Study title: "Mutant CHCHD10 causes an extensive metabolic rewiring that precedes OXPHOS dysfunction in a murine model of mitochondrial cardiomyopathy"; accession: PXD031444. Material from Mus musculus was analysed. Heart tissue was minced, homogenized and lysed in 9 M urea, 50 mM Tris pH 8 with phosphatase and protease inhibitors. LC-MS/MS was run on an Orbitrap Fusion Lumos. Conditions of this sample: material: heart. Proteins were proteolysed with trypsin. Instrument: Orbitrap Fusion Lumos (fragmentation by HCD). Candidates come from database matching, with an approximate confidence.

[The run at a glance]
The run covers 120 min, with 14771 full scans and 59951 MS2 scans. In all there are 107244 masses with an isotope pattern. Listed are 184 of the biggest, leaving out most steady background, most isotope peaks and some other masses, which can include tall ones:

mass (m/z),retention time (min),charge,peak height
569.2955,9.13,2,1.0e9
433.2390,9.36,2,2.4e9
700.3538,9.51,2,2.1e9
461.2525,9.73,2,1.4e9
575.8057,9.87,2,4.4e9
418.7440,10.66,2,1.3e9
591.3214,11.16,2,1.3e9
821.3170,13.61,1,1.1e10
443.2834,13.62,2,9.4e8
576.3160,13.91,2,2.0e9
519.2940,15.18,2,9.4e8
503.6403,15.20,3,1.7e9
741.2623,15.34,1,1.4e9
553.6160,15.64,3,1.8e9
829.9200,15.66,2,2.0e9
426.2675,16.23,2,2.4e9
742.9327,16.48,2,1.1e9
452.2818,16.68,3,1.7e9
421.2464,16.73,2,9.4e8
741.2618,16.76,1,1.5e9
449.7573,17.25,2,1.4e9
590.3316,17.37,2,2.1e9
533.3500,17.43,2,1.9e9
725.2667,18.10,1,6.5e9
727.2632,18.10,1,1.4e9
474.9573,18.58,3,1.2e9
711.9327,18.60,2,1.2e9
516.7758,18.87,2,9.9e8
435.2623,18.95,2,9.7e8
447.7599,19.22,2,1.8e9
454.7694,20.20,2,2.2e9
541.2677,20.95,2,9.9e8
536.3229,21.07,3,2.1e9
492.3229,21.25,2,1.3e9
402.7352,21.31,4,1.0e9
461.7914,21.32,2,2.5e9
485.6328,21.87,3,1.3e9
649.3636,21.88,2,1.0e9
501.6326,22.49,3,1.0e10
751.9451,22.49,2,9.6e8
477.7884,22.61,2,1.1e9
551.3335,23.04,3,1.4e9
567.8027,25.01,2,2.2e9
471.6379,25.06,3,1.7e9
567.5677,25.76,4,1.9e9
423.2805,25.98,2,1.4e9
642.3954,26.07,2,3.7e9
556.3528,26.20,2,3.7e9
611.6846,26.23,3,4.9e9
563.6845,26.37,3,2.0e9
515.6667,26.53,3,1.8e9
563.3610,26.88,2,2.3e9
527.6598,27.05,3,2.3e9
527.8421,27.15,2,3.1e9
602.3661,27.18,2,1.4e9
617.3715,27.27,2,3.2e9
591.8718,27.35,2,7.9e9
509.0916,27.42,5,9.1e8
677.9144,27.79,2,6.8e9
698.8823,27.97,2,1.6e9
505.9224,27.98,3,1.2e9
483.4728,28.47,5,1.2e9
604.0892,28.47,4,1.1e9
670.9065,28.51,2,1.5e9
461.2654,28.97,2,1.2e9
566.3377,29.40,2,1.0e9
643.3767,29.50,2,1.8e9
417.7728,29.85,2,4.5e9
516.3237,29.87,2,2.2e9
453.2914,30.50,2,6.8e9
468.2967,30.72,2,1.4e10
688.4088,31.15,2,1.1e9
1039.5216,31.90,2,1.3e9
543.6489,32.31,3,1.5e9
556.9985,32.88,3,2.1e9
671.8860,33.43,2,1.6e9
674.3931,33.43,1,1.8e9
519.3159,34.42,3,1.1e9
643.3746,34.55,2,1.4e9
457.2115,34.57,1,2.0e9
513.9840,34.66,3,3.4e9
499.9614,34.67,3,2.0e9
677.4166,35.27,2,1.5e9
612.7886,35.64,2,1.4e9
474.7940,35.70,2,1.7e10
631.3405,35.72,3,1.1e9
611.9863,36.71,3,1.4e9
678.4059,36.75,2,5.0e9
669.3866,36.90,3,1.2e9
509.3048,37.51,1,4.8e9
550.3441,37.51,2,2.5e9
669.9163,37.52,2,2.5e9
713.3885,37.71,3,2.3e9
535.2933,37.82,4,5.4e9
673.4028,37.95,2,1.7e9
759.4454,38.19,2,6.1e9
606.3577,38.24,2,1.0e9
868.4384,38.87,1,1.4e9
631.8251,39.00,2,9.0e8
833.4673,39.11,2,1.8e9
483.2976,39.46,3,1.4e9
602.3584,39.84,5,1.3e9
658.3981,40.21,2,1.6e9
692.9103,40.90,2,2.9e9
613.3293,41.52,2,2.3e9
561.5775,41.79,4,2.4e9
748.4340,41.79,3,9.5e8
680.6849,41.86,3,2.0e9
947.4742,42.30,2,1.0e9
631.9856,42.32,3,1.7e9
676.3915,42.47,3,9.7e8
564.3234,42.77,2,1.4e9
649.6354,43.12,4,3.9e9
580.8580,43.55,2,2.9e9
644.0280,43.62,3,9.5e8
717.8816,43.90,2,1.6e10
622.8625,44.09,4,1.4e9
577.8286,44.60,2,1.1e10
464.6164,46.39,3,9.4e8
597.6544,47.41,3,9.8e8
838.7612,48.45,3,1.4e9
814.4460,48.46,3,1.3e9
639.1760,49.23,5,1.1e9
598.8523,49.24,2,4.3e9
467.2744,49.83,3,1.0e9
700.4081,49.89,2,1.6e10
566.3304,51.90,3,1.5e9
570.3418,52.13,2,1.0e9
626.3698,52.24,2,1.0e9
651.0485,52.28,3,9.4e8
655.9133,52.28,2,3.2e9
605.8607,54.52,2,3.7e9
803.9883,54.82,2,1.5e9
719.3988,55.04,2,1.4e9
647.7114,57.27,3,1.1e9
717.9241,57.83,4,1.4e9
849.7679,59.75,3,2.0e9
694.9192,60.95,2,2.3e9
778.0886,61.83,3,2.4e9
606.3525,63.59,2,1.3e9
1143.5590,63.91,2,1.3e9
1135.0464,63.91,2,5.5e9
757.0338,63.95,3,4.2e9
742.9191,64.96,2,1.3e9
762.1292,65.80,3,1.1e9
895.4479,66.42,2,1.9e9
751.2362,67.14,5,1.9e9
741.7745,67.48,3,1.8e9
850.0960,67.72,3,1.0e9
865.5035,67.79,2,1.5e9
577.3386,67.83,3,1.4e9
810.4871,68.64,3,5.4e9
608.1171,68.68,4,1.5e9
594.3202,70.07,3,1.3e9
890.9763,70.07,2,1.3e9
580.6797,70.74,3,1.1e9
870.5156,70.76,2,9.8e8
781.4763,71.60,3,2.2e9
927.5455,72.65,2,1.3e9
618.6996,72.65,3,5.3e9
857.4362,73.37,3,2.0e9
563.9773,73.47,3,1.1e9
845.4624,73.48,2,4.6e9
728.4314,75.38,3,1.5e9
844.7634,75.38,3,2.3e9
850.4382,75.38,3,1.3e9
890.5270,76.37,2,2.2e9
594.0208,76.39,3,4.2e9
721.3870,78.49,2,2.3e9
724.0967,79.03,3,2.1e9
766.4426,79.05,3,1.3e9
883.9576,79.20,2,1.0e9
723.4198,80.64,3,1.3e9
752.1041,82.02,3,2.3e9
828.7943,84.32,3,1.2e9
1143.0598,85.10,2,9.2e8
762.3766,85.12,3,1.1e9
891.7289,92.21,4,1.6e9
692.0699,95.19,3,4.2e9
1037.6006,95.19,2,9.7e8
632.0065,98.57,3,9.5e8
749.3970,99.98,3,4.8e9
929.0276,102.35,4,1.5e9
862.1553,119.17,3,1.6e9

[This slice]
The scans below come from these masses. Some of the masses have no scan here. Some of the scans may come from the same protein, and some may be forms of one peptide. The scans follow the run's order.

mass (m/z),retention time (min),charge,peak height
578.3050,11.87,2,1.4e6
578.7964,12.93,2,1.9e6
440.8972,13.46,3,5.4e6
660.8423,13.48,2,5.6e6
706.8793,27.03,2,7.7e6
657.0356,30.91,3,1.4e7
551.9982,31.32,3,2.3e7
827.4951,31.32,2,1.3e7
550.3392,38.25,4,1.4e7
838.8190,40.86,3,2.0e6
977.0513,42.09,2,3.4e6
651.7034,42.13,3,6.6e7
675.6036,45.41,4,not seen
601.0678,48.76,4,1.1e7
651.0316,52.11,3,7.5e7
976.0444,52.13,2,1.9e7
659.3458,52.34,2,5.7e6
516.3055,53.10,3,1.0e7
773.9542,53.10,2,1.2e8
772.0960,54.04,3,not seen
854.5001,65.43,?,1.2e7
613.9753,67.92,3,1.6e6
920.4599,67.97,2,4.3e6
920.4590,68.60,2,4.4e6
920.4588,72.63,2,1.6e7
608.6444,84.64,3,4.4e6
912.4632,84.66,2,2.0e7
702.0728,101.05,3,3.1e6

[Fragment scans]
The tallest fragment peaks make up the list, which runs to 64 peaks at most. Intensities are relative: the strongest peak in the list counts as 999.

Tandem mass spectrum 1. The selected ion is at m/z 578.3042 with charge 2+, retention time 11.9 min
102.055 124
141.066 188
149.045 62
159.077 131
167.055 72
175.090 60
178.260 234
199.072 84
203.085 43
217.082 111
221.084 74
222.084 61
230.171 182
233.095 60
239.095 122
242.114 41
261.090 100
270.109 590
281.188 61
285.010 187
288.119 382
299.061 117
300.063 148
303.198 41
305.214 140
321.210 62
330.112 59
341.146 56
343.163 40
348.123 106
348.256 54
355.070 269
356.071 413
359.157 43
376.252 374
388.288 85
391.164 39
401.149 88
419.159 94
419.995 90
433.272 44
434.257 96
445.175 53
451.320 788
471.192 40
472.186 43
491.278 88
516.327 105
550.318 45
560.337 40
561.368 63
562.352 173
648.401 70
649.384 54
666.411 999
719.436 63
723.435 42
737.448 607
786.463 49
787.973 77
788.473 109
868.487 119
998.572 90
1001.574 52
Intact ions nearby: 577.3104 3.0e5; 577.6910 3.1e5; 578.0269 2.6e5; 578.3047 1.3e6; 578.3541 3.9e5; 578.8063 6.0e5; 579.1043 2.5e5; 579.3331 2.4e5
Best match: ASEMASQK[TMTpro]
ID confidence: 99%
Other contenders: none close
Peak identities:
mz,ion
102.055,immonium E
141.066,b2-H2O
159.077,b2
175.090,internal MA-CO
199.072,internal SE-H2O
203.085,internal MA
217.082,internal SE
233.095,internal EM-CO
261.090,internal EM
270.109,b3-H2O
288.119,b3
305.214,intact tag
330.112,internal SEM-H2O
348.123,internal SEM
391.164,a4
401.149,b4-H2O
419.159,b4
451.320,y1
472.186,b5-H2O
561.368,y2-H2O
562.352,y2-NH3
648.401,y3-H2O
649.384,y3-NH3
666.411,y3
719.436,y4-H2O
737.448,y4
868.487,y5

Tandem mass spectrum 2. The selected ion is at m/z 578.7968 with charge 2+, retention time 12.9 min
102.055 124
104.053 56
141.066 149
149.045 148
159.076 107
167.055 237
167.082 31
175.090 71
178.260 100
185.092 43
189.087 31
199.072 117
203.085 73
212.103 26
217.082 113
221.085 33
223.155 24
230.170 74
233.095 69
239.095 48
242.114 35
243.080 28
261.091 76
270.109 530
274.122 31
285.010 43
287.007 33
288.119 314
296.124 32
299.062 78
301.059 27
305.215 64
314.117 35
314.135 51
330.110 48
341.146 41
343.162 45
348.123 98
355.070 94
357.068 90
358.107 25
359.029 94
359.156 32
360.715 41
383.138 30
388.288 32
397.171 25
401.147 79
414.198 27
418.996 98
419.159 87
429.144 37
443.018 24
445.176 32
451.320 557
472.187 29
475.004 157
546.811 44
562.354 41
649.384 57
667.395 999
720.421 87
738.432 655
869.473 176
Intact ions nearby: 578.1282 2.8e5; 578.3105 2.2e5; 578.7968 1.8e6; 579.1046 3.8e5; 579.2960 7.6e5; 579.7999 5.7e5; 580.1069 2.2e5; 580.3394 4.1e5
Best match: ASEMASEK[TMTpro]
ID confidence: 98%
Other contenders: none close
Peak identities:
mz,ion
102.055,immonium E
104.053,immonium M
141.066,b2-H2O
159.076,b2
175.090,internal MA-CO
189.087,internal SE-CO
199.072,internal SE-H2O
203.085,internal MA
217.082,internal SE
233.095,internal EM-CO
243.080,internal EM-H2O
261.091,internal EM
270.109,b3-H2O
288.119,b3
305.215,intact tag
330.110,internal SEM-H2O
348.123,internal SEM
360.715,y4-H2O++
401.147,b4-H2O
419.159,b4
451.320,y1
472.187,b5-H2O
562.354,y2-H2O
649.384,y3-H2O
667.395,y3
720.421,y4-H2O
738.432,y4
869.473,y5

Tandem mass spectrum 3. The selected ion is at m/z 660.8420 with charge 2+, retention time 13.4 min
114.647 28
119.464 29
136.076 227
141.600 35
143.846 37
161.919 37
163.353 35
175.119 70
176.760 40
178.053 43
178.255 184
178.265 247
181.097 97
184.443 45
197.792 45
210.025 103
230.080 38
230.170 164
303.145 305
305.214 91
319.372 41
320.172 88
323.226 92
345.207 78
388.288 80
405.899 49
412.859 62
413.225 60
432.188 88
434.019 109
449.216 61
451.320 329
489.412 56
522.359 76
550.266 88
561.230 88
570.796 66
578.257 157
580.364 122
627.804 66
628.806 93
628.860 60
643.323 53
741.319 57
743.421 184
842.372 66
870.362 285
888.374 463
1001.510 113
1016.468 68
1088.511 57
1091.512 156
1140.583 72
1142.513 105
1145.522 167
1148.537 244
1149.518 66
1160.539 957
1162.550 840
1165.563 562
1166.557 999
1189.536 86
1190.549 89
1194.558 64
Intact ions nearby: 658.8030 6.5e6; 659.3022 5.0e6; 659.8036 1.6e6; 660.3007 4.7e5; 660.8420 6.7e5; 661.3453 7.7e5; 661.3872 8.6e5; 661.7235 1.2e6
Best match: YREEYEK[TMTpro]
ID confidence: 95%
Other contenders: none close
Peak identities:
mz,ion
136.076,immonium Y
303.145,b2-NH3
305.214,intact tag
320.172,b2
432.188,b3-NH3
449.216,b3
451.320,y1
550.266,a4
561.230,b4-NH3
570.796,y6-NH3++
578.257,b4
580.364,y2
741.319,b5
743.421,y3
842.372,a6
870.362,b6
1001.510,y5
1140.583,y6-NH3

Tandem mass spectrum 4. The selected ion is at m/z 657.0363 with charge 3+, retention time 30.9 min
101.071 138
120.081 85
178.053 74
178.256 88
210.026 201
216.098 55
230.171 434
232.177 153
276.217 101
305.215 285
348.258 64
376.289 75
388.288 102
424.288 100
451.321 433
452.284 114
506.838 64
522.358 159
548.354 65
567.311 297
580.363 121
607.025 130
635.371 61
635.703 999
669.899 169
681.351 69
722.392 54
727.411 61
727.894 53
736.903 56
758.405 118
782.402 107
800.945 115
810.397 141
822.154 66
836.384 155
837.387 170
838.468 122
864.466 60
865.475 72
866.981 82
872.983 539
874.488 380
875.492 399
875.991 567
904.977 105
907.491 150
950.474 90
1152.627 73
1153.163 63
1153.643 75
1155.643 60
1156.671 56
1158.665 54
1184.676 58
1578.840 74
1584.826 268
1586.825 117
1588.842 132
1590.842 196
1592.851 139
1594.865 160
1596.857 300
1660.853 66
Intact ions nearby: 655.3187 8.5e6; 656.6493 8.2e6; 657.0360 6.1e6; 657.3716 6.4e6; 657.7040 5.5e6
Best match: [TMTpro]-FDNEM[Oxidation]K[TMTpro]EK[TMTpro]
ID confidence: 90%
Other contenders: none close
Peak identities:
mz,ion
120.081,immonium F
305.215,intact tag
424.288,a1
451.321,y1
452.284,b1
506.838,y3++
567.311,b2
580.363,y2
635.703,prec-CH4SO+++
681.351,b3
782.402,a4
810.397,b4

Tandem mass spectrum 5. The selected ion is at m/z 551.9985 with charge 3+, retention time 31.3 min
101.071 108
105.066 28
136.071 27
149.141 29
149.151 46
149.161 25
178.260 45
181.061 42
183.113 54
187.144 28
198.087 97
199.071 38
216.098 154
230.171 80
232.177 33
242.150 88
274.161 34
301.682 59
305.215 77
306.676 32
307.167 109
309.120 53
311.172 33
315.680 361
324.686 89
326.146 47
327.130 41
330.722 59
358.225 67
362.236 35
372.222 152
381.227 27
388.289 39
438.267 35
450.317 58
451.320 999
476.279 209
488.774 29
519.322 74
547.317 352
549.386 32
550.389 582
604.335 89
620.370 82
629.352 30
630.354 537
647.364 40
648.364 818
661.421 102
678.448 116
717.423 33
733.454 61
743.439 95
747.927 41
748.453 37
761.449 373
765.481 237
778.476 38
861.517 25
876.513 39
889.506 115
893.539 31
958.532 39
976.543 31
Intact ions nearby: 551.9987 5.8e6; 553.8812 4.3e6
Best match: [TMTpro]-GNATLQSQVK[TMTpro]
ID confidence: 99%
Other contenders: none close
Peak identities:
mz,ion
101.071,immonium Q
198.087,internal QS-H2O
216.098,internal QS
242.150,internal LQ
305.215,intact tag
362.236,b1
438.267,y5-H2O++
451.320,y1
476.279,b2
519.322,a3
547.317,b3
550.389,y2
620.370,a4
630.354,b4-H2O
648.364,b4
661.421,y3-NH3
678.448,y3
733.454,a5
743.439,b5-H2O
748.453,y4-NH3
761.449,b5
765.481,y4
861.517,a6
876.513,y5-NH3
889.506,b6
893.539,y5
958.532,b7-H2O
976.543,b7

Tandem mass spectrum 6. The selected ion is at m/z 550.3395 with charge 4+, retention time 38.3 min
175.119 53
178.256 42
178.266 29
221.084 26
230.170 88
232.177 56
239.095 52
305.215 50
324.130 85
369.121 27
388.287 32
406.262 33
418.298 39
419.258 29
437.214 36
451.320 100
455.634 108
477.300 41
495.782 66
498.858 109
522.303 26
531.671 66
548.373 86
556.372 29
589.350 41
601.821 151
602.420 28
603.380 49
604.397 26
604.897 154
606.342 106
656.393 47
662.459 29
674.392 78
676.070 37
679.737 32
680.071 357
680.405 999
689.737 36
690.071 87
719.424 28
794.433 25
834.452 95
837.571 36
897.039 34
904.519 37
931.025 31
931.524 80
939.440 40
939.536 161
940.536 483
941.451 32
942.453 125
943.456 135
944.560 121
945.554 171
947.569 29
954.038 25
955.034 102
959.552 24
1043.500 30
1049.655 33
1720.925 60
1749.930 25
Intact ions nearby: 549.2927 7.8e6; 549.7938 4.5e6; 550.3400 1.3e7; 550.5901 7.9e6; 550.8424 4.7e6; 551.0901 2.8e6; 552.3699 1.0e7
Best match: [TMTpro]-TAELDRPDIK[TMTpro]K[TMTpro]
ID confidence: 99%
Other contenders: none close
Peak identities:
mz,ion
305.215,intact tag
406.262,b1
451.320,y1
455.634,y6+++
477.300,b2
495.782,b6++
498.858,y3++
531.671,y8+++
556.372,y4++
601.821,b8++
604.897,y5++
606.342,b3
719.424,b4
834.452,b5
897.039,y10++

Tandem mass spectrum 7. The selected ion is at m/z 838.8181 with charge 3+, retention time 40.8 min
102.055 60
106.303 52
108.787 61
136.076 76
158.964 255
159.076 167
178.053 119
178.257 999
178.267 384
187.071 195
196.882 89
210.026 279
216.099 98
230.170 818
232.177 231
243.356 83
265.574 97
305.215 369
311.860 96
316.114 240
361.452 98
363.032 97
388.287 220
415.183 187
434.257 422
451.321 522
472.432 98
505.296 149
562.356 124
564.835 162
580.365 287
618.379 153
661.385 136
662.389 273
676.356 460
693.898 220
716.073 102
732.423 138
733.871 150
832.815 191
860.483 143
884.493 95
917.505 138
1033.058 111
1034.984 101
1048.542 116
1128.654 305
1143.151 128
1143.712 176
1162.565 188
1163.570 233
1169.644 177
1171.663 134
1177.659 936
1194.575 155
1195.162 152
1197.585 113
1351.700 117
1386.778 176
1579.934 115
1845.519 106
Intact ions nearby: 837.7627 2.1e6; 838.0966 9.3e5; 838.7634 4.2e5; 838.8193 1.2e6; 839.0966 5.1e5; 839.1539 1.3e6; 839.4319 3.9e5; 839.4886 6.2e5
Best match: [TMTpro]-EK[TMTpro]FDNEMK[TMTpro]EK[TMTpro]
ID confidence: 75%
Other contenders: none close
Peak identities:
mz,ion
102.055,immonium E
305.215,intact tag
434.257,b1
451.321,y1
562.356,y2-H2O
564.835,b4++
580.365,y2
693.898,y6++
832.815,prec-H2O+++
1128.654,b4
1143.712,y4
1386.778,y6

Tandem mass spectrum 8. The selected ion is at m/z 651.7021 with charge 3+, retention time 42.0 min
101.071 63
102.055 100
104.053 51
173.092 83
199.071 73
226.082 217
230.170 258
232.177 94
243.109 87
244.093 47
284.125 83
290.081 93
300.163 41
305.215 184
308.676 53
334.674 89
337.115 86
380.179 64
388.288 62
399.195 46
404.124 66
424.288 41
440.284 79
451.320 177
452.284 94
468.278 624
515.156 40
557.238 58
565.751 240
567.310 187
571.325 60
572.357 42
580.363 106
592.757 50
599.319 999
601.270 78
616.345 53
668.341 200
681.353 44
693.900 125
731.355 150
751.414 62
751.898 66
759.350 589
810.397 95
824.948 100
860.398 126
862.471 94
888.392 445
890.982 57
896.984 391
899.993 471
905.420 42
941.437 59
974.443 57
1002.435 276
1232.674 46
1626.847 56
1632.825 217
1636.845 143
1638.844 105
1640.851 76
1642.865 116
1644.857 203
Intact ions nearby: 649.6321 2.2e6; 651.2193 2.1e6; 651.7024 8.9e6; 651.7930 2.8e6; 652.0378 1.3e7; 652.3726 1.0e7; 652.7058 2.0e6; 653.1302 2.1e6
Against scan 4, this peptide measures about 16.00 Da lighter. Recurring here: that scan's b1, b2, b3, b4, y1 and y2.
Best match: [TMTpro]-FDNEMK[TMTpro]EK[TMTpro]
ID confidence: 90%
Other contenders: none close
Peak identities:
mz,ion
102.055,immonium E
104.053,immonium M
305.215,intact tag
424.288,a1
451.320,y1
452.284,b1
567.310,b2
572.357,y4++
580.363,y2
681.353,b3
693.900,y6++
751.414,y7++
751.898,b7++
810.397,b4
941.437,b5

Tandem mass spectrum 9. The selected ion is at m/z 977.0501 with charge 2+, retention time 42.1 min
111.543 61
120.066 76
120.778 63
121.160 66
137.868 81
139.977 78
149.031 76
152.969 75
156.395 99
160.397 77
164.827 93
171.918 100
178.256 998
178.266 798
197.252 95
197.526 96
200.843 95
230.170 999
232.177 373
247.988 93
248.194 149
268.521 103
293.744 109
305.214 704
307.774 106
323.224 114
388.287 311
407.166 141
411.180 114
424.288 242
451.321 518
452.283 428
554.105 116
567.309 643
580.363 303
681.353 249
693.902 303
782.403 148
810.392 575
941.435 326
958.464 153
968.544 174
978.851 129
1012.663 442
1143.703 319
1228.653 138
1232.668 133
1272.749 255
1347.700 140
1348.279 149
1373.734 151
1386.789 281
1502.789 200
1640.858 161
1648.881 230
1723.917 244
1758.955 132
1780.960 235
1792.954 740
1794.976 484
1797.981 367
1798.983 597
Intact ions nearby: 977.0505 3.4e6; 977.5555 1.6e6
Same neutral mass as scan 8, at another charge and at about the same time. Shared peaks include that scan's b1, b2, b3, b4, b5, y1, y2 and y6++.
Best match: [TMTpro]-FDNEMK[TMTpro]EK[TMTpro]
ID confidence: 99%
Other contenders: none close
Peak identities:
mz,ion
305.214,intact tag
424.288,a1
451.321,y1
452.283,b1
567.309,b2
580.363,y2
681.353,b3
693.902,y6++
782.403,a4
810.392,b4
941.435,b5
968.544,prec-NH3++
1012.663,y3
1143.703,y4
1272.749,y5
1373.734,b6
1386.789,y6
1502.789,b7

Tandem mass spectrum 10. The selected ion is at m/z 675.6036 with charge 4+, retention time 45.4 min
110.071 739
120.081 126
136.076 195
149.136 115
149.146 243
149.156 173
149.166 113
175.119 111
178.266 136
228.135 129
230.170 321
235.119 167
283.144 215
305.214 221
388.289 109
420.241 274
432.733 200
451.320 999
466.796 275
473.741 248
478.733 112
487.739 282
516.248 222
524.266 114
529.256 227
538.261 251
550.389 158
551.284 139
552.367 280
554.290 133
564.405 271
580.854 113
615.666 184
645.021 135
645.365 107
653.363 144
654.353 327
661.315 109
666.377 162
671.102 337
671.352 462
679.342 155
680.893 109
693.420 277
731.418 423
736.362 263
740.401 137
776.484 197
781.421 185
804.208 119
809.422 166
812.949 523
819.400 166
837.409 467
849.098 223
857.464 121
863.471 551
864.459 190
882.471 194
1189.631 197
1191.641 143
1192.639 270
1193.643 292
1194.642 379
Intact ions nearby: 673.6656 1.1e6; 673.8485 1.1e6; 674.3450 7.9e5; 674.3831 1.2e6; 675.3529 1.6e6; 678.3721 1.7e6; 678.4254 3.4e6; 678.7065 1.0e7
Best match: [TMTpro]-DMQGTHTYTAELDRPDIK[TMTpro]
ID confidence: 99%
Other contenders: none close
Peak identities:
mz,ion
110.071,immonium H
136.076,immonium Y
305.214,intact tag
420.241,b1
451.320,y1
466.796,y5++
478.733,b6-H2O++
487.739,b6++
529.256,b7-H2O++
538.261,b7++
551.284,b2
564.405,y2
580.854,y7++
661.315,b9-H2O++
671.102,prec-H2O++++
671.352,prec-NH3++++
679.342,b3
680.893,y9++
731.418,y10++
736.362,b4
776.484,y4
812.949,y11++
819.400,b5-H2O
837.409,b5
863.471,y12++

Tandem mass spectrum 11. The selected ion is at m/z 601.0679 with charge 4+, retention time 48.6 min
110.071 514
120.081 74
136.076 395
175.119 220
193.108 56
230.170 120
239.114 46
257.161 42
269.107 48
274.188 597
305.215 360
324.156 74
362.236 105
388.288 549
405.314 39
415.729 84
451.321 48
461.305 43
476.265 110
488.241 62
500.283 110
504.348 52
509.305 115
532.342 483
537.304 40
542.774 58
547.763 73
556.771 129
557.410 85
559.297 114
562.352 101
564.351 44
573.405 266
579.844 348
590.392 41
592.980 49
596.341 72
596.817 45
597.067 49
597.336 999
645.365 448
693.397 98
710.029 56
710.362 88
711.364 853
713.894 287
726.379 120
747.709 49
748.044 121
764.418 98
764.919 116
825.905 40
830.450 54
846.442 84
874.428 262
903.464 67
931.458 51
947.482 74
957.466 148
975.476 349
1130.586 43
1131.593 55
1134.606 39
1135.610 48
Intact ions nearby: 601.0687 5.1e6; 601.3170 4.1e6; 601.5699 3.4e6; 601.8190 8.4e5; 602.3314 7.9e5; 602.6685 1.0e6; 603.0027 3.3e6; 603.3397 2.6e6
Best match: [TMTpro]-GFSDYTHMK[TMTpro]EPPEVR
ID confidence: 99%
Other contenders: none close
Peak identities:
mz,ion
110.071,immonium H
120.081,immonium F
136.076,immonium Y
175.119,y1
239.114,internal TH
257.161,y2-NH3
269.107,internal HM
274.188,y2
305.215,intact tag
324.156,internal EPP
362.236,b1
476.265,y9+++
500.283,y4
509.305,b2
547.763,b7-H2O++
556.771,b7++
559.297,b9+++
562.352,internal K[TMTpro]E
564.351,internal MK[TMTpro]
579.844,y7++
596.341,b3
596.817,prec-NH3++++
597.067,prec-NH3++++ isotope
597.336,y5
645.365,y8++
693.397,internal MK[TMTpro]E
710.029,b13+++
710.362,b13+++ isotope
711.364,b4
713.894,y9++
726.379,y6
764.418,y10++
764.919,y10++ isotope
830.450,internal HMK[TMTpro]E
874.428,b5
903.464,y12++
947.482,a6
957.466,b6-H2O
975.476,b6

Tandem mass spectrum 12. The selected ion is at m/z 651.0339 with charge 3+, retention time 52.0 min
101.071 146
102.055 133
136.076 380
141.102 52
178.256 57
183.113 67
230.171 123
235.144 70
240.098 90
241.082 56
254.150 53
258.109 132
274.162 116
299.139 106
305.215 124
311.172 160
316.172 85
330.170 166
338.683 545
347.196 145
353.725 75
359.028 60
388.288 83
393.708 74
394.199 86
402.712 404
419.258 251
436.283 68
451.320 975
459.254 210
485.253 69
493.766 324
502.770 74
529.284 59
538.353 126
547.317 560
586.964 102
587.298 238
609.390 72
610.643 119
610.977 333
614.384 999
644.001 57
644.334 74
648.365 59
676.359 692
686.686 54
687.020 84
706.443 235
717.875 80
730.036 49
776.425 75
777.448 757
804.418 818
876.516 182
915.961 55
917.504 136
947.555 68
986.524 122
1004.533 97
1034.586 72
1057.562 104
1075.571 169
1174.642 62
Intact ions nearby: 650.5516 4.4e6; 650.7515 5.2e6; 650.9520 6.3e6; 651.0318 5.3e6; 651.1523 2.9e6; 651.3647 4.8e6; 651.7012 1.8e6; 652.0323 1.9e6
Best match: [TMTpro]-NQEQLSAVYYK[TMTpro]
ID confidence: 99%
Other contenders: none close
Peak identities:
mz,ion
101.071,immonium Q
102.055,immonium E
136.076,immonium Y
240.098,internal QE-H2O
258.109,internal QE
305.215,intact tag
419.258,b1
451.320,y1
547.317,b2
614.384,y2
648.365,a3
676.359,b3
776.425,a4
777.448,y3
804.418,b4
876.516,y4
917.504,b5
947.555,y5
986.524,b6-H2O
1004.533,b6
1034.586,y6
1057.562,b7-H2O
1075.571,b7
1174.642,b8

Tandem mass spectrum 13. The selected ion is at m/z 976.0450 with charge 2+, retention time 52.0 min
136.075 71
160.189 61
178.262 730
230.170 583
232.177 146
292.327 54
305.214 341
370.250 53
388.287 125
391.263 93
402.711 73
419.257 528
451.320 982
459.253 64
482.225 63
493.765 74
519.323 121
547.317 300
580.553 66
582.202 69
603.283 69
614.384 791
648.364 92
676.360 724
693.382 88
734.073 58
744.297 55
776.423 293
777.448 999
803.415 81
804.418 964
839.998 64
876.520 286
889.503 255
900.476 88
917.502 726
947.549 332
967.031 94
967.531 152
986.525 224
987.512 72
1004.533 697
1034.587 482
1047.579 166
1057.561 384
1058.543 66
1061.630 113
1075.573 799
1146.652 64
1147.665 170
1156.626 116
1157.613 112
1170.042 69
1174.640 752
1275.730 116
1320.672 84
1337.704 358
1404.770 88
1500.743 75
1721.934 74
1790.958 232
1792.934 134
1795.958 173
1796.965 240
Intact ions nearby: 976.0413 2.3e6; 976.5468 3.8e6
Same neutral mass as scan 12, in a different charge state and at about the same time. The peaks in common include scan 12's b7, b8, y1, y2, y3, y4, y5 and y6.
Best match: [TMTpro]-NQEQLSAVYYK[TMTpro]
ID confidence: 99%
Other contenders: none close
Peak identities:
mz,ion
136.075,immonium Y
305.214,intact tag
391.263,a1
419.257,b1
451.320,y1
519.323,a2
547.317,b2
614.384,y2
648.364,a3
676.360,b3
776.423,a4
777.448,y3
804.418,b4
876.520,y4
889.503,a5
900.476,b5-NH3
917.502,b5
947.549,y5
967.031,prec-H2O++
967.531,prec-NH3++
986.525,b6-H2O
987.512,b6-NH3
1004.533,b6
1034.587,y6
1047.579,a7
1057.561,b7-H2O
1058.543,b7-NH3
1075.573,b7
1146.652,a8
1147.665,y7
1156.626,b8-H2O
1157.613,b8-NH3
1174.640,b8
1275.730,y8
1320.672,b9-NH3
1337.704,b9
1404.770,y9

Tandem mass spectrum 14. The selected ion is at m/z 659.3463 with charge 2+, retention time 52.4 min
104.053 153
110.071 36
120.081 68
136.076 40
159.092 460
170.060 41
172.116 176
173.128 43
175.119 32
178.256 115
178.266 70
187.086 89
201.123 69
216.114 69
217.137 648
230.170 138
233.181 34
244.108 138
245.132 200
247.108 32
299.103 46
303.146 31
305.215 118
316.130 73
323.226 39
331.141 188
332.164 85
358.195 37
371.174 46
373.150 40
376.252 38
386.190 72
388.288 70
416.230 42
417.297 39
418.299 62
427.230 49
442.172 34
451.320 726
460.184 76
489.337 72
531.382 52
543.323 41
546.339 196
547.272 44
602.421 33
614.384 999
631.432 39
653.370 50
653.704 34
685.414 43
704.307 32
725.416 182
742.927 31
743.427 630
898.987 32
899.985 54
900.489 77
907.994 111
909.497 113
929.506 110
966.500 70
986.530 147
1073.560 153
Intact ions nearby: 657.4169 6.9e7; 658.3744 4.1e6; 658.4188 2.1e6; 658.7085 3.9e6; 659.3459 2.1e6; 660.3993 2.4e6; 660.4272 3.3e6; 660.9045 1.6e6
Best match: MLSGWEYK[TMTpro]
ID confidence: 99%
Other contenders: none close
Peak identities:
mz,ion
104.053,immonium M
136.076,immonium Y
159.092,immonium W
173.128,internal LS-CO
201.123,internal LS
216.114,internal GW-CO
217.137,a2
244.108,internal GW
245.132,b2
305.215,intact tag
316.130,internal WE
331.141,internal SGW
332.164,b3
371.174,b4-H2O
373.150,internal GWE
451.320,y1
460.184,internal SGWE
614.384,y2
704.307,b6
725.416,y3-H2O
743.427,y3
929.506,y4
986.530,y5
1073.560,y6

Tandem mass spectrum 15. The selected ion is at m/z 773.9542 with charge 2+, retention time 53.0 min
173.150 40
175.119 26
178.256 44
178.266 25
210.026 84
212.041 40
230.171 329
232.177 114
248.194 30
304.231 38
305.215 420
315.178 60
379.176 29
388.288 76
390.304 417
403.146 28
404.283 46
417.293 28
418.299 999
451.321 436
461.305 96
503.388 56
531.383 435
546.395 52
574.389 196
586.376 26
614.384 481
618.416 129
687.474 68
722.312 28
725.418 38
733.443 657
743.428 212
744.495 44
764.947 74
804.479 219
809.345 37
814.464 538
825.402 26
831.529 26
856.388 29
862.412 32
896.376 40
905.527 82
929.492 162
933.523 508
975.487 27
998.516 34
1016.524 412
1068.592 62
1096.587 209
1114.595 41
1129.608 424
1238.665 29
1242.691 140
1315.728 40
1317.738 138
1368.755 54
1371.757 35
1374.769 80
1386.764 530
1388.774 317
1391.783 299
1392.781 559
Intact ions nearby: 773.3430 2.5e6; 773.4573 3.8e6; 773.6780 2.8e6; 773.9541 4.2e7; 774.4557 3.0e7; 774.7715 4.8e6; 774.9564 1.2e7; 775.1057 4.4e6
Best match: [TMTpro]-IISDAEYK[TMTpro]
ID confidence: 99%
Other contenders: none close
Peak identities:
mz,ion
305.215,intact tag
390.304,a1
403.146,internal SDAE
418.299,b1
451.321,y1
503.388,a2
531.383,b2
614.384,y2
618.416,b3
725.418,y3-H2O
733.443,b4
743.428,y3
764.947,prec-H2O++
804.479,b5
814.464,y4
905.527,a6
929.492,y5
933.523,b6
998.516,y6-H2O
1016.524,y6
1068.592,a7
1096.587,b7
1129.608,y7

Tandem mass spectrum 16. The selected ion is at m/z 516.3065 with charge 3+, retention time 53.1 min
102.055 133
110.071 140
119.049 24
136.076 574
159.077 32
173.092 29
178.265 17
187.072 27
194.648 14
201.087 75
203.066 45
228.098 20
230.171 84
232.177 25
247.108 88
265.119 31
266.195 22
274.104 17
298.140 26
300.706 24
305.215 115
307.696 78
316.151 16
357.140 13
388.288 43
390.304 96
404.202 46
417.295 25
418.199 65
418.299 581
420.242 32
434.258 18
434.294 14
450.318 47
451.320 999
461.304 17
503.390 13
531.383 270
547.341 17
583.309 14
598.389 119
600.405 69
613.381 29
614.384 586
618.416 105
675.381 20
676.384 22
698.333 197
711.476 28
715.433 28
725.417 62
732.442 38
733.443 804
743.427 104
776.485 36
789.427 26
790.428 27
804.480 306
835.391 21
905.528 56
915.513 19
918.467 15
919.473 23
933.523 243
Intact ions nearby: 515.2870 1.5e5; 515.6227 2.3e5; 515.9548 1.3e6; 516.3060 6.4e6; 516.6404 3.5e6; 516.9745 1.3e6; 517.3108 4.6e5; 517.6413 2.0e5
Same neutral mass as scan 15, in a different charge state and at about the same time. Shared peaks include scan 15's b2, b3, b4, b5, b6, y1, y2 and y3.
Best match: [TMTpro]-IISDAEYK[TMTpro]
ID confidence: 99%
Other contenders: none close
Peak identities:
mz,ion
102.055,immonium E
136.076,immonium Y
159.077,internal DA-CO
173.092,internal AE-CO
187.072,internal DA
201.087,internal AE
203.066,internal SD
274.104,internal SDA
298.140,internal ISD-H2O
305.215,intact tag
307.696,y2++
316.151,internal ISD
390.304,a1
418.299,b1
434.294,y1-NH3
451.320,y1
503.390,a2
531.383,b2
600.405,b3-H2O
614.384,y2
618.416,b3
715.433,b4-H2O
725.417,y3-H2O
733.443,b4
743.427,y3
776.485,a5
804.480,b5
905.528,a6
915.513,b6-H2O
933.523,b6

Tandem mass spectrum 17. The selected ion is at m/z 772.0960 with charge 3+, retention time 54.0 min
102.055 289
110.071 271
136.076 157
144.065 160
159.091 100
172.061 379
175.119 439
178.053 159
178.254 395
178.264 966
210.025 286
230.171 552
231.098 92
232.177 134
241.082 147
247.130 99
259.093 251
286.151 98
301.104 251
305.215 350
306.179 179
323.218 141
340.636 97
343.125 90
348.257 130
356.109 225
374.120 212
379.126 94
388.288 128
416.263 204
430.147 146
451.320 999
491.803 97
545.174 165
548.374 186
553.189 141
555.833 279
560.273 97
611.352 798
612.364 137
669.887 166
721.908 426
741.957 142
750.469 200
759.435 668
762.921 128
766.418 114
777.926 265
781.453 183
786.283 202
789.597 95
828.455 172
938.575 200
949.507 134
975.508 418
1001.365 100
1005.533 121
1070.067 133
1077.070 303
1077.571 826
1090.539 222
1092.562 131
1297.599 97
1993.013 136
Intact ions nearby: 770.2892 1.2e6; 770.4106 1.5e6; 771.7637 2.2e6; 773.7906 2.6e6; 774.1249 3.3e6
Best match: [TMTpro]-GK[TMTpro]GMQIDTDTLEIQR as its M+1 isotope
ID confidence: 99%
Other contenders: none close
Peak identities:
mz,ion
102.055,immonium E
175.119,y1
286.151,y2-NH3
305.215,intact tag
416.263,y3
491.803,b4++
555.833,b5++
669.887,b7++
759.435,y6
777.926,b9++
828.455,b10++
949.507,b12++
975.508,y8
1090.539,y9

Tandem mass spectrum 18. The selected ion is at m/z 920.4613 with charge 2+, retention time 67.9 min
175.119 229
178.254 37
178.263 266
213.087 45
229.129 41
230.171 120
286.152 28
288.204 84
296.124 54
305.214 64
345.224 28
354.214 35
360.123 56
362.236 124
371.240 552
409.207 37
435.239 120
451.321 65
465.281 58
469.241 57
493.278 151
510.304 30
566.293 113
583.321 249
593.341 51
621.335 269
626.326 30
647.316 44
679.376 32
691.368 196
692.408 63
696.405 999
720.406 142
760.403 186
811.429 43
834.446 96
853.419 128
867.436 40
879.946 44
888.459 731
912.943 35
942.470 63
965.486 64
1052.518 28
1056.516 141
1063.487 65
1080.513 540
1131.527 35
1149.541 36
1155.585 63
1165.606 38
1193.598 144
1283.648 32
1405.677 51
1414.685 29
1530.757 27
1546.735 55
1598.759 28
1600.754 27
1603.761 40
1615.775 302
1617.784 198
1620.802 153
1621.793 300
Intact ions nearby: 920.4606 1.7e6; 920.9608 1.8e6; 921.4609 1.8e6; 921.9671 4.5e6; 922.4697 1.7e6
Best match: [TMTpro]-GMQVNMDIPDM[Oxidation]LR
ID confidence: 99%
Other contenders: none close
Peak identities:
mz,ion
175.119,y1
288.204,y2
305.214,intact tag
360.123,internal PDM[Oxidation]
362.236,b1
371.240,y3-CH4SO
435.239,y3
465.281,a2
493.278,b2
583.321,y5-CH4SO
593.341,a3
621.335,b3
647.316,y5
692.408,a4
696.405,y6-CH4SO
720.406,b4
760.403,y6
811.429,y7-CH4SO
834.446,b5
888.459,prec-CH4SO++
942.470,y8-CH4SO
965.486,b6
1052.518,a7
1056.516,y9-CH4SO
1063.487,b7-NH3
1080.513,b7
1155.585,y10-CH4SO
1165.606,a8
1193.598,b8
1283.648,y11-CH4SO
1405.677,b10
1414.685,y12-CH4SO

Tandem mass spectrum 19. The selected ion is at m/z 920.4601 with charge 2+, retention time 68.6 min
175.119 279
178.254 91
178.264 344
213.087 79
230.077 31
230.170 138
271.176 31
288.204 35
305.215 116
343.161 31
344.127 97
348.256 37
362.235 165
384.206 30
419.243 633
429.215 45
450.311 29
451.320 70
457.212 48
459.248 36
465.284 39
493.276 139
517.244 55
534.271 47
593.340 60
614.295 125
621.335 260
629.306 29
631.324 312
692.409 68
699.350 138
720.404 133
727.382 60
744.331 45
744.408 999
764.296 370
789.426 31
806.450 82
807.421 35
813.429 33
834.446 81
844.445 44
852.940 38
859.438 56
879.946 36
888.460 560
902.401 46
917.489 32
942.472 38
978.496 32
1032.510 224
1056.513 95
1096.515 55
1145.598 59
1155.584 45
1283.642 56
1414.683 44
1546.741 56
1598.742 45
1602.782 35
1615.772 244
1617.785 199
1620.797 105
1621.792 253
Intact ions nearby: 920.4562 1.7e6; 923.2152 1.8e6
The same precursor as scan 18. A modification may sit on another residue here, which would move the fragments between the two sites. Recurring here: that scan's b1, b2, b3, b4, b5, y1 and y2.
Best match: [TMTpro]-GMQVNM[Oxidation]DIPDMLR
ID confidence: 99%
Other contenders: none close
Peak identities:
mz,ion
175.119,y1
213.087,internal PD
271.176,y2-NH3
288.204,y2
305.215,intact tag
344.127,internal PDM
362.235,b1
419.243,y3
457.212,internal IPDM
465.284,a2
493.276,b2
517.244,y4-NH3
534.271,y4
593.340,a3
614.295,y5-NH3
621.335,b3
631.324,y5
692.409,a4
720.404,b4
727.382,y6-NH3
744.408,y6
806.450,a5
834.446,b5
859.438,y7
888.460,prec-CH4SO++
917.489,b6-CH4SO
942.472,y8-CH4SO
1032.510,b7-CH4SO
1056.513,y9-CH4SO
1096.515,b7
1145.598,b8-CH4SO
1155.584,y10-CH4SO
1283.642,y11-CH4SO
1414.683,y12-CH4SO

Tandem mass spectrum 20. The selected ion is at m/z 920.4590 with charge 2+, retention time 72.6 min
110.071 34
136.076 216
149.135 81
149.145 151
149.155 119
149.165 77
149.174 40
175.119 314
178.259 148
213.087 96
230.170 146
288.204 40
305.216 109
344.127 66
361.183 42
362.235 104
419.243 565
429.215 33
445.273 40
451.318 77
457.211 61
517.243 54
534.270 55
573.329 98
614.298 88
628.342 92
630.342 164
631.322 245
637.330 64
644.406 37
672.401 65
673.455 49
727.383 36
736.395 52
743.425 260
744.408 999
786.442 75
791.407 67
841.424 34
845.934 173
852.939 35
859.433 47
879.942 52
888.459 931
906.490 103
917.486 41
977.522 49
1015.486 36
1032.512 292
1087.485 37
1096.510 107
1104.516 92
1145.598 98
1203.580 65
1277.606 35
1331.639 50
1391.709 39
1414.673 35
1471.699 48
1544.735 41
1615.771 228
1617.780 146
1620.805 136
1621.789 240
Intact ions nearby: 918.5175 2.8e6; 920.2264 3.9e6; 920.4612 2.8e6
Same precursor as scan 19, but 4 min later. A modification may sit on another residue here, which would move the fragments between the two sites. The peaks in common include scan 19's b7, y1, y2, y3, y4, y5, y6 and y7.
Best match: [TMTpro]-GM[Oxidation]QVNMDIPDMLR
ID confidence: 99%
Other contenders: none close
Peak identities:
mz,ion
175.119,y1
288.204,y2
305.216,intact tag
344.127,internal PDM
362.235,b1
419.243,y3
445.273,b2-CH4SO
457.211,internal MDIP
517.243,y4-NH3
534.270,y4
573.329,b3-CH4SO
614.298,y5-NH3
631.322,y5
637.330,b3
672.401,b4-CH4SO
727.383,y6-NH3
736.395,b4
744.408,y6
786.442,b5-CH4SO
841.424,y7-H2O
859.433,y7
888.459,prec-CH4SO++
917.486,b6-CH4SO
1032.512,b7-CH4SO
1087.485,y9-NH3
1096.510,b7
1104.516,y9
1145.598,b8-CH4SO
1203.580,y10
1331.639,y11
1414.673,y12-CH4SO

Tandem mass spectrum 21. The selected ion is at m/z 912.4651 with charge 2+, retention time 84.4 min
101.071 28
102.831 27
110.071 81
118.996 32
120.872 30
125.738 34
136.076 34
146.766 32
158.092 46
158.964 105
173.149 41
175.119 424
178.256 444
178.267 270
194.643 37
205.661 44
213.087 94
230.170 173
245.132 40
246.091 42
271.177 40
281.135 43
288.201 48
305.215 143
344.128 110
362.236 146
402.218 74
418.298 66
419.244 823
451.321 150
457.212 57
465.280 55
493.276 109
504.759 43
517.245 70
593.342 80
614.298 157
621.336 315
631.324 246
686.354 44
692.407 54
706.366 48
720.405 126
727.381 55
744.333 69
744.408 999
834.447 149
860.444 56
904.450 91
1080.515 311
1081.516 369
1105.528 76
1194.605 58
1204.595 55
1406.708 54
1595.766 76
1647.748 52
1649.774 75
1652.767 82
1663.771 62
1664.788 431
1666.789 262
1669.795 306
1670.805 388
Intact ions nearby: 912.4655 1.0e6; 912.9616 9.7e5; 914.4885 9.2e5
Against scan 20, this peptide measures about 15.99 Da lighter. Shared peaks include scan 20's b1, y1, y2, y3, y5 and y6. Shifted by that mass: that scan's b3 to 621.336, b4 to 720.405, b7 to 1080.515.
Best match: [TMTpro]-GMQVNMDIPDMLR
ID confidence: 99%
Other contenders: none close
Peak identities:
mz,ion
101.071,immonium Q
158.092,y1-NH3
175.119,y1
213.087,internal PD
245.132,internal ML
246.091,internal NM
271.177,y2-NH3
288.201,y2
305.215,intact tag
344.128,internal PDM
362.236,b1
402.218,y3-NH3
419.244,y3
457.212,internal MDIP
465.280,a2
493.276,b2
517.245,y4-NH3
593.342,a3
614.298,y5-NH3
621.336,b3
631.324,y5
692.407,a4
720.405,b4
727.381,y6-NH3
744.408,y6
834.447,b5
1080.515,b7
1081.516,b7 isotope

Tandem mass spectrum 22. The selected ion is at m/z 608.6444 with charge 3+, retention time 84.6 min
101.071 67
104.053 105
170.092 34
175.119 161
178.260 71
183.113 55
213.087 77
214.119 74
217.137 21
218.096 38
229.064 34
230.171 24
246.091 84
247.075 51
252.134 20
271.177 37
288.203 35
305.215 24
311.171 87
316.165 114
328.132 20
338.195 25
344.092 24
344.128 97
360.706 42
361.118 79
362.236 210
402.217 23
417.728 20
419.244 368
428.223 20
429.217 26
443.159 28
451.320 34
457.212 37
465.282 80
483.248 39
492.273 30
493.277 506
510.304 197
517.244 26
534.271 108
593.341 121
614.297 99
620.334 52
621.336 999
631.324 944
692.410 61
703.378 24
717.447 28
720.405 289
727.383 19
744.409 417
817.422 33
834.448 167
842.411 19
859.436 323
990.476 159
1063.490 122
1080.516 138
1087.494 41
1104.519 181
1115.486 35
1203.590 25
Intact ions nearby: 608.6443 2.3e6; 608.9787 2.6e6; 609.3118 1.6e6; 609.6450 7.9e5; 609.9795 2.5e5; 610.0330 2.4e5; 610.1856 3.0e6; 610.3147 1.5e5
The same neutral mass as scan 21, in a different charge state and at about the same time. The peaks in common include scan 21's b4, b5, b7, y1, y2, y3, y5 and y6.
Best match: [TMTpro]-GMQVNMDIPDMLR
ID confidence: 99%
Other contenders: none close
Peak identities:
mz,ion
101.071,immonium Q
104.053,immonium M
175.119,y1
213.087,internal PD
214.119,internal VN
218.096,internal NM-CO
246.091,internal NM
247.075,internal MD
271.177,y2-NH3
288.203,y2
305.215,intact tag
316.165,y5++
344.128,internal PDM
361.118,internal NMD
362.236,b1
402.217,y3-NH3
419.244,y3
457.212,internal MDIP
465.282,a2
493.277,b2
517.244,y4-NH3
534.271,y4
593.341,a3
614.297,y5-NH3
621.336,b3
631.324,y5
692.410,a4
703.378,b4-NH3
720.405,b4
727.383,y6-NH3
744.409,y6
817.422,b5-NH3
834.448,b5
842.411,y7-NH3
859.436,y7
990.476,y8
1063.490,b7-NH3
1080.516,b7
1087.494,y9-NH3
1104.519,y9
1203.590,y10

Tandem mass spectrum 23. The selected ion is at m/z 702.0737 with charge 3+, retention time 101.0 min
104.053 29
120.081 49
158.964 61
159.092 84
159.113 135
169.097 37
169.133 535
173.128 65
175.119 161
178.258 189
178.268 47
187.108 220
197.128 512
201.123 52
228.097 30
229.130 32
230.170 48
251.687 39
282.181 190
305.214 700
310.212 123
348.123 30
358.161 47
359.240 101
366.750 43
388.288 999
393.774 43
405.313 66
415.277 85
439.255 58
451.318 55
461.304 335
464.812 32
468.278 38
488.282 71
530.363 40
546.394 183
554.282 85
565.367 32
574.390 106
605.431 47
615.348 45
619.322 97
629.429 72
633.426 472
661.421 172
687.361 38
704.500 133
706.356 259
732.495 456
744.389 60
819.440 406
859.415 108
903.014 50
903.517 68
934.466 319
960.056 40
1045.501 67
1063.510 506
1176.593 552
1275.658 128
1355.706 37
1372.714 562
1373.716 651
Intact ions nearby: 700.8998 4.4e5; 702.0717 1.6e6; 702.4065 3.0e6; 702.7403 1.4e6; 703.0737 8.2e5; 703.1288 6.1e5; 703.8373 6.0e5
Best match: VSLK[TMTpro]PVIEDLSMELAR
ID confidence: 99%
Other contenders: none close
Peak identities:
mz,ion
104.053,immonium M
159.113,a2
169.097,b2-H2O
169.133,internal PV-CO
173.128,internal SL-CO
175.119,y1
187.108,b2
197.128,internal PV
201.123,internal SL
229.130,y2-NH3
282.181,b3-H2O
305.214,intact tag
310.212,internal PVI
348.123,internal SME
358.161,internal IED
359.240,y3
366.750,b4++
415.277,b5++
439.255,internal PVIE
464.812,b6++
488.282,y4
530.363,internal K[TMTpro]P
546.394,internal LK[TMTpro]
554.282,internal PVIED
619.322,y5
629.429,internal K[TMTpro]PV
633.426,internal SLK[TMTpro]
704.500,a4
706.356,y6
732.495,b4
819.440,y7
903.014,y13++
903.517,y13++ isotope
934.466,y8
1045.501,y9-H2O
1063.510,y9
1176.593,y10
1275.658,y11
1372.714,y12
1373.716,y12 isotope

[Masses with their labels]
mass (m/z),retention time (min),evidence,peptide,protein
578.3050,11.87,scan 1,ASEMASQK[TMTpro],Nebl
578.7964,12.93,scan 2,ASEMASEK[TMTpro],Nebl
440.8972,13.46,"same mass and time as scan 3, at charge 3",YREEYEK[TMTpro],Nebl
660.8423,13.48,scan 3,YREEYEK[TMTpro],Nebl
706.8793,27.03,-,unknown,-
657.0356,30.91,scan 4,[TMTpro]-FDNEM[Oxidation]K[TMTpro]EK[TMTpro],Nebl
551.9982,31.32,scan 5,[TMTpro]-GNATLQSQVK[TMTpro],Nebl
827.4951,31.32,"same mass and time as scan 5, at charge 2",[TMTpro]-GNATLQSQVK[TMTpro],Nebl
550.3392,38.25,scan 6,[TMTpro]-TAELDRPDIK[TMTpro]K[TMTpro],Nebl
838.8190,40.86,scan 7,[TMTpro]-EK[TMTpro]FDNEMK[TMTpro]EK[TMTpro] (uncertain),"Nebl, if the peptide is right"
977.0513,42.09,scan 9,[TMTpro]-FDNEMK[TMTpro]EK[TMTpro],Nebl
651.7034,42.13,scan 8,[TMTpro]-FDNEMK[TMTpro]EK[TMTpro],Nebl
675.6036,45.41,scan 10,[TMTpro]-DMQGTHTYTAELDRPDIK[TMTpro],Nebl
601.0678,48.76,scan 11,[TMTpro]-GFSDYTHMK[TMTpro]EPPEVR,Nebl
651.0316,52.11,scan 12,[TMTpro]-NQEQLSAVYYK[TMTpro],a variant or close relative of Nebl
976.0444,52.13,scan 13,[TMTpro]-NQEQLSAVYYK[TMTpro],a variant or close relative of Nebl
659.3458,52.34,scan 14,MLSGWEYK[TMTpro],Nebl
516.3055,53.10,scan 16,[TMTpro]-IISDAEYK[TMTpro],Nebl
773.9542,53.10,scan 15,[TMTpro]-IISDAEYK[TMTpro],Nebl
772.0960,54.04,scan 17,[TMTpro]-GK[TMTpro]GMQIDTDTLEIQR as its M+1 isotope,Nebl
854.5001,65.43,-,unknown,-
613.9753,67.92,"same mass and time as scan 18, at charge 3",[TMTpro]-GMQVNMDIPDM[Oxidation]LR,Nebl
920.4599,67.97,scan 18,[TMTpro]-GMQVNMDIPDM[Oxidation]LR,Nebl
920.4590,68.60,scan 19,[TMTpro]-GMQVNM[Oxidation]DIPDMLR,Nebl
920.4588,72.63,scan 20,[TMTpro]-GM[Oxidation]QVNMDIPDMLR,Nebl
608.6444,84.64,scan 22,[TMTpro]-GMQVNMDIPDMLR,Nebl
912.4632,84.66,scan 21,[TMTpro]-GMQVNMDIPDMLR,Nebl
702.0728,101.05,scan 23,VSLK[TMTpro]PVIEDLSMELAR,Nebl

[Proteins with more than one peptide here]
- Scans 1, 2, 3, 4, 5, 6, 8, 9, 10, 11, 12, 13, 14, 15, 16, 17, 18, 19, 20, 21, 22 and 23: 14 peptides of Nebulette (Nebl, B7ZCI2) or of its close relatives. Scan 7 may belong here too.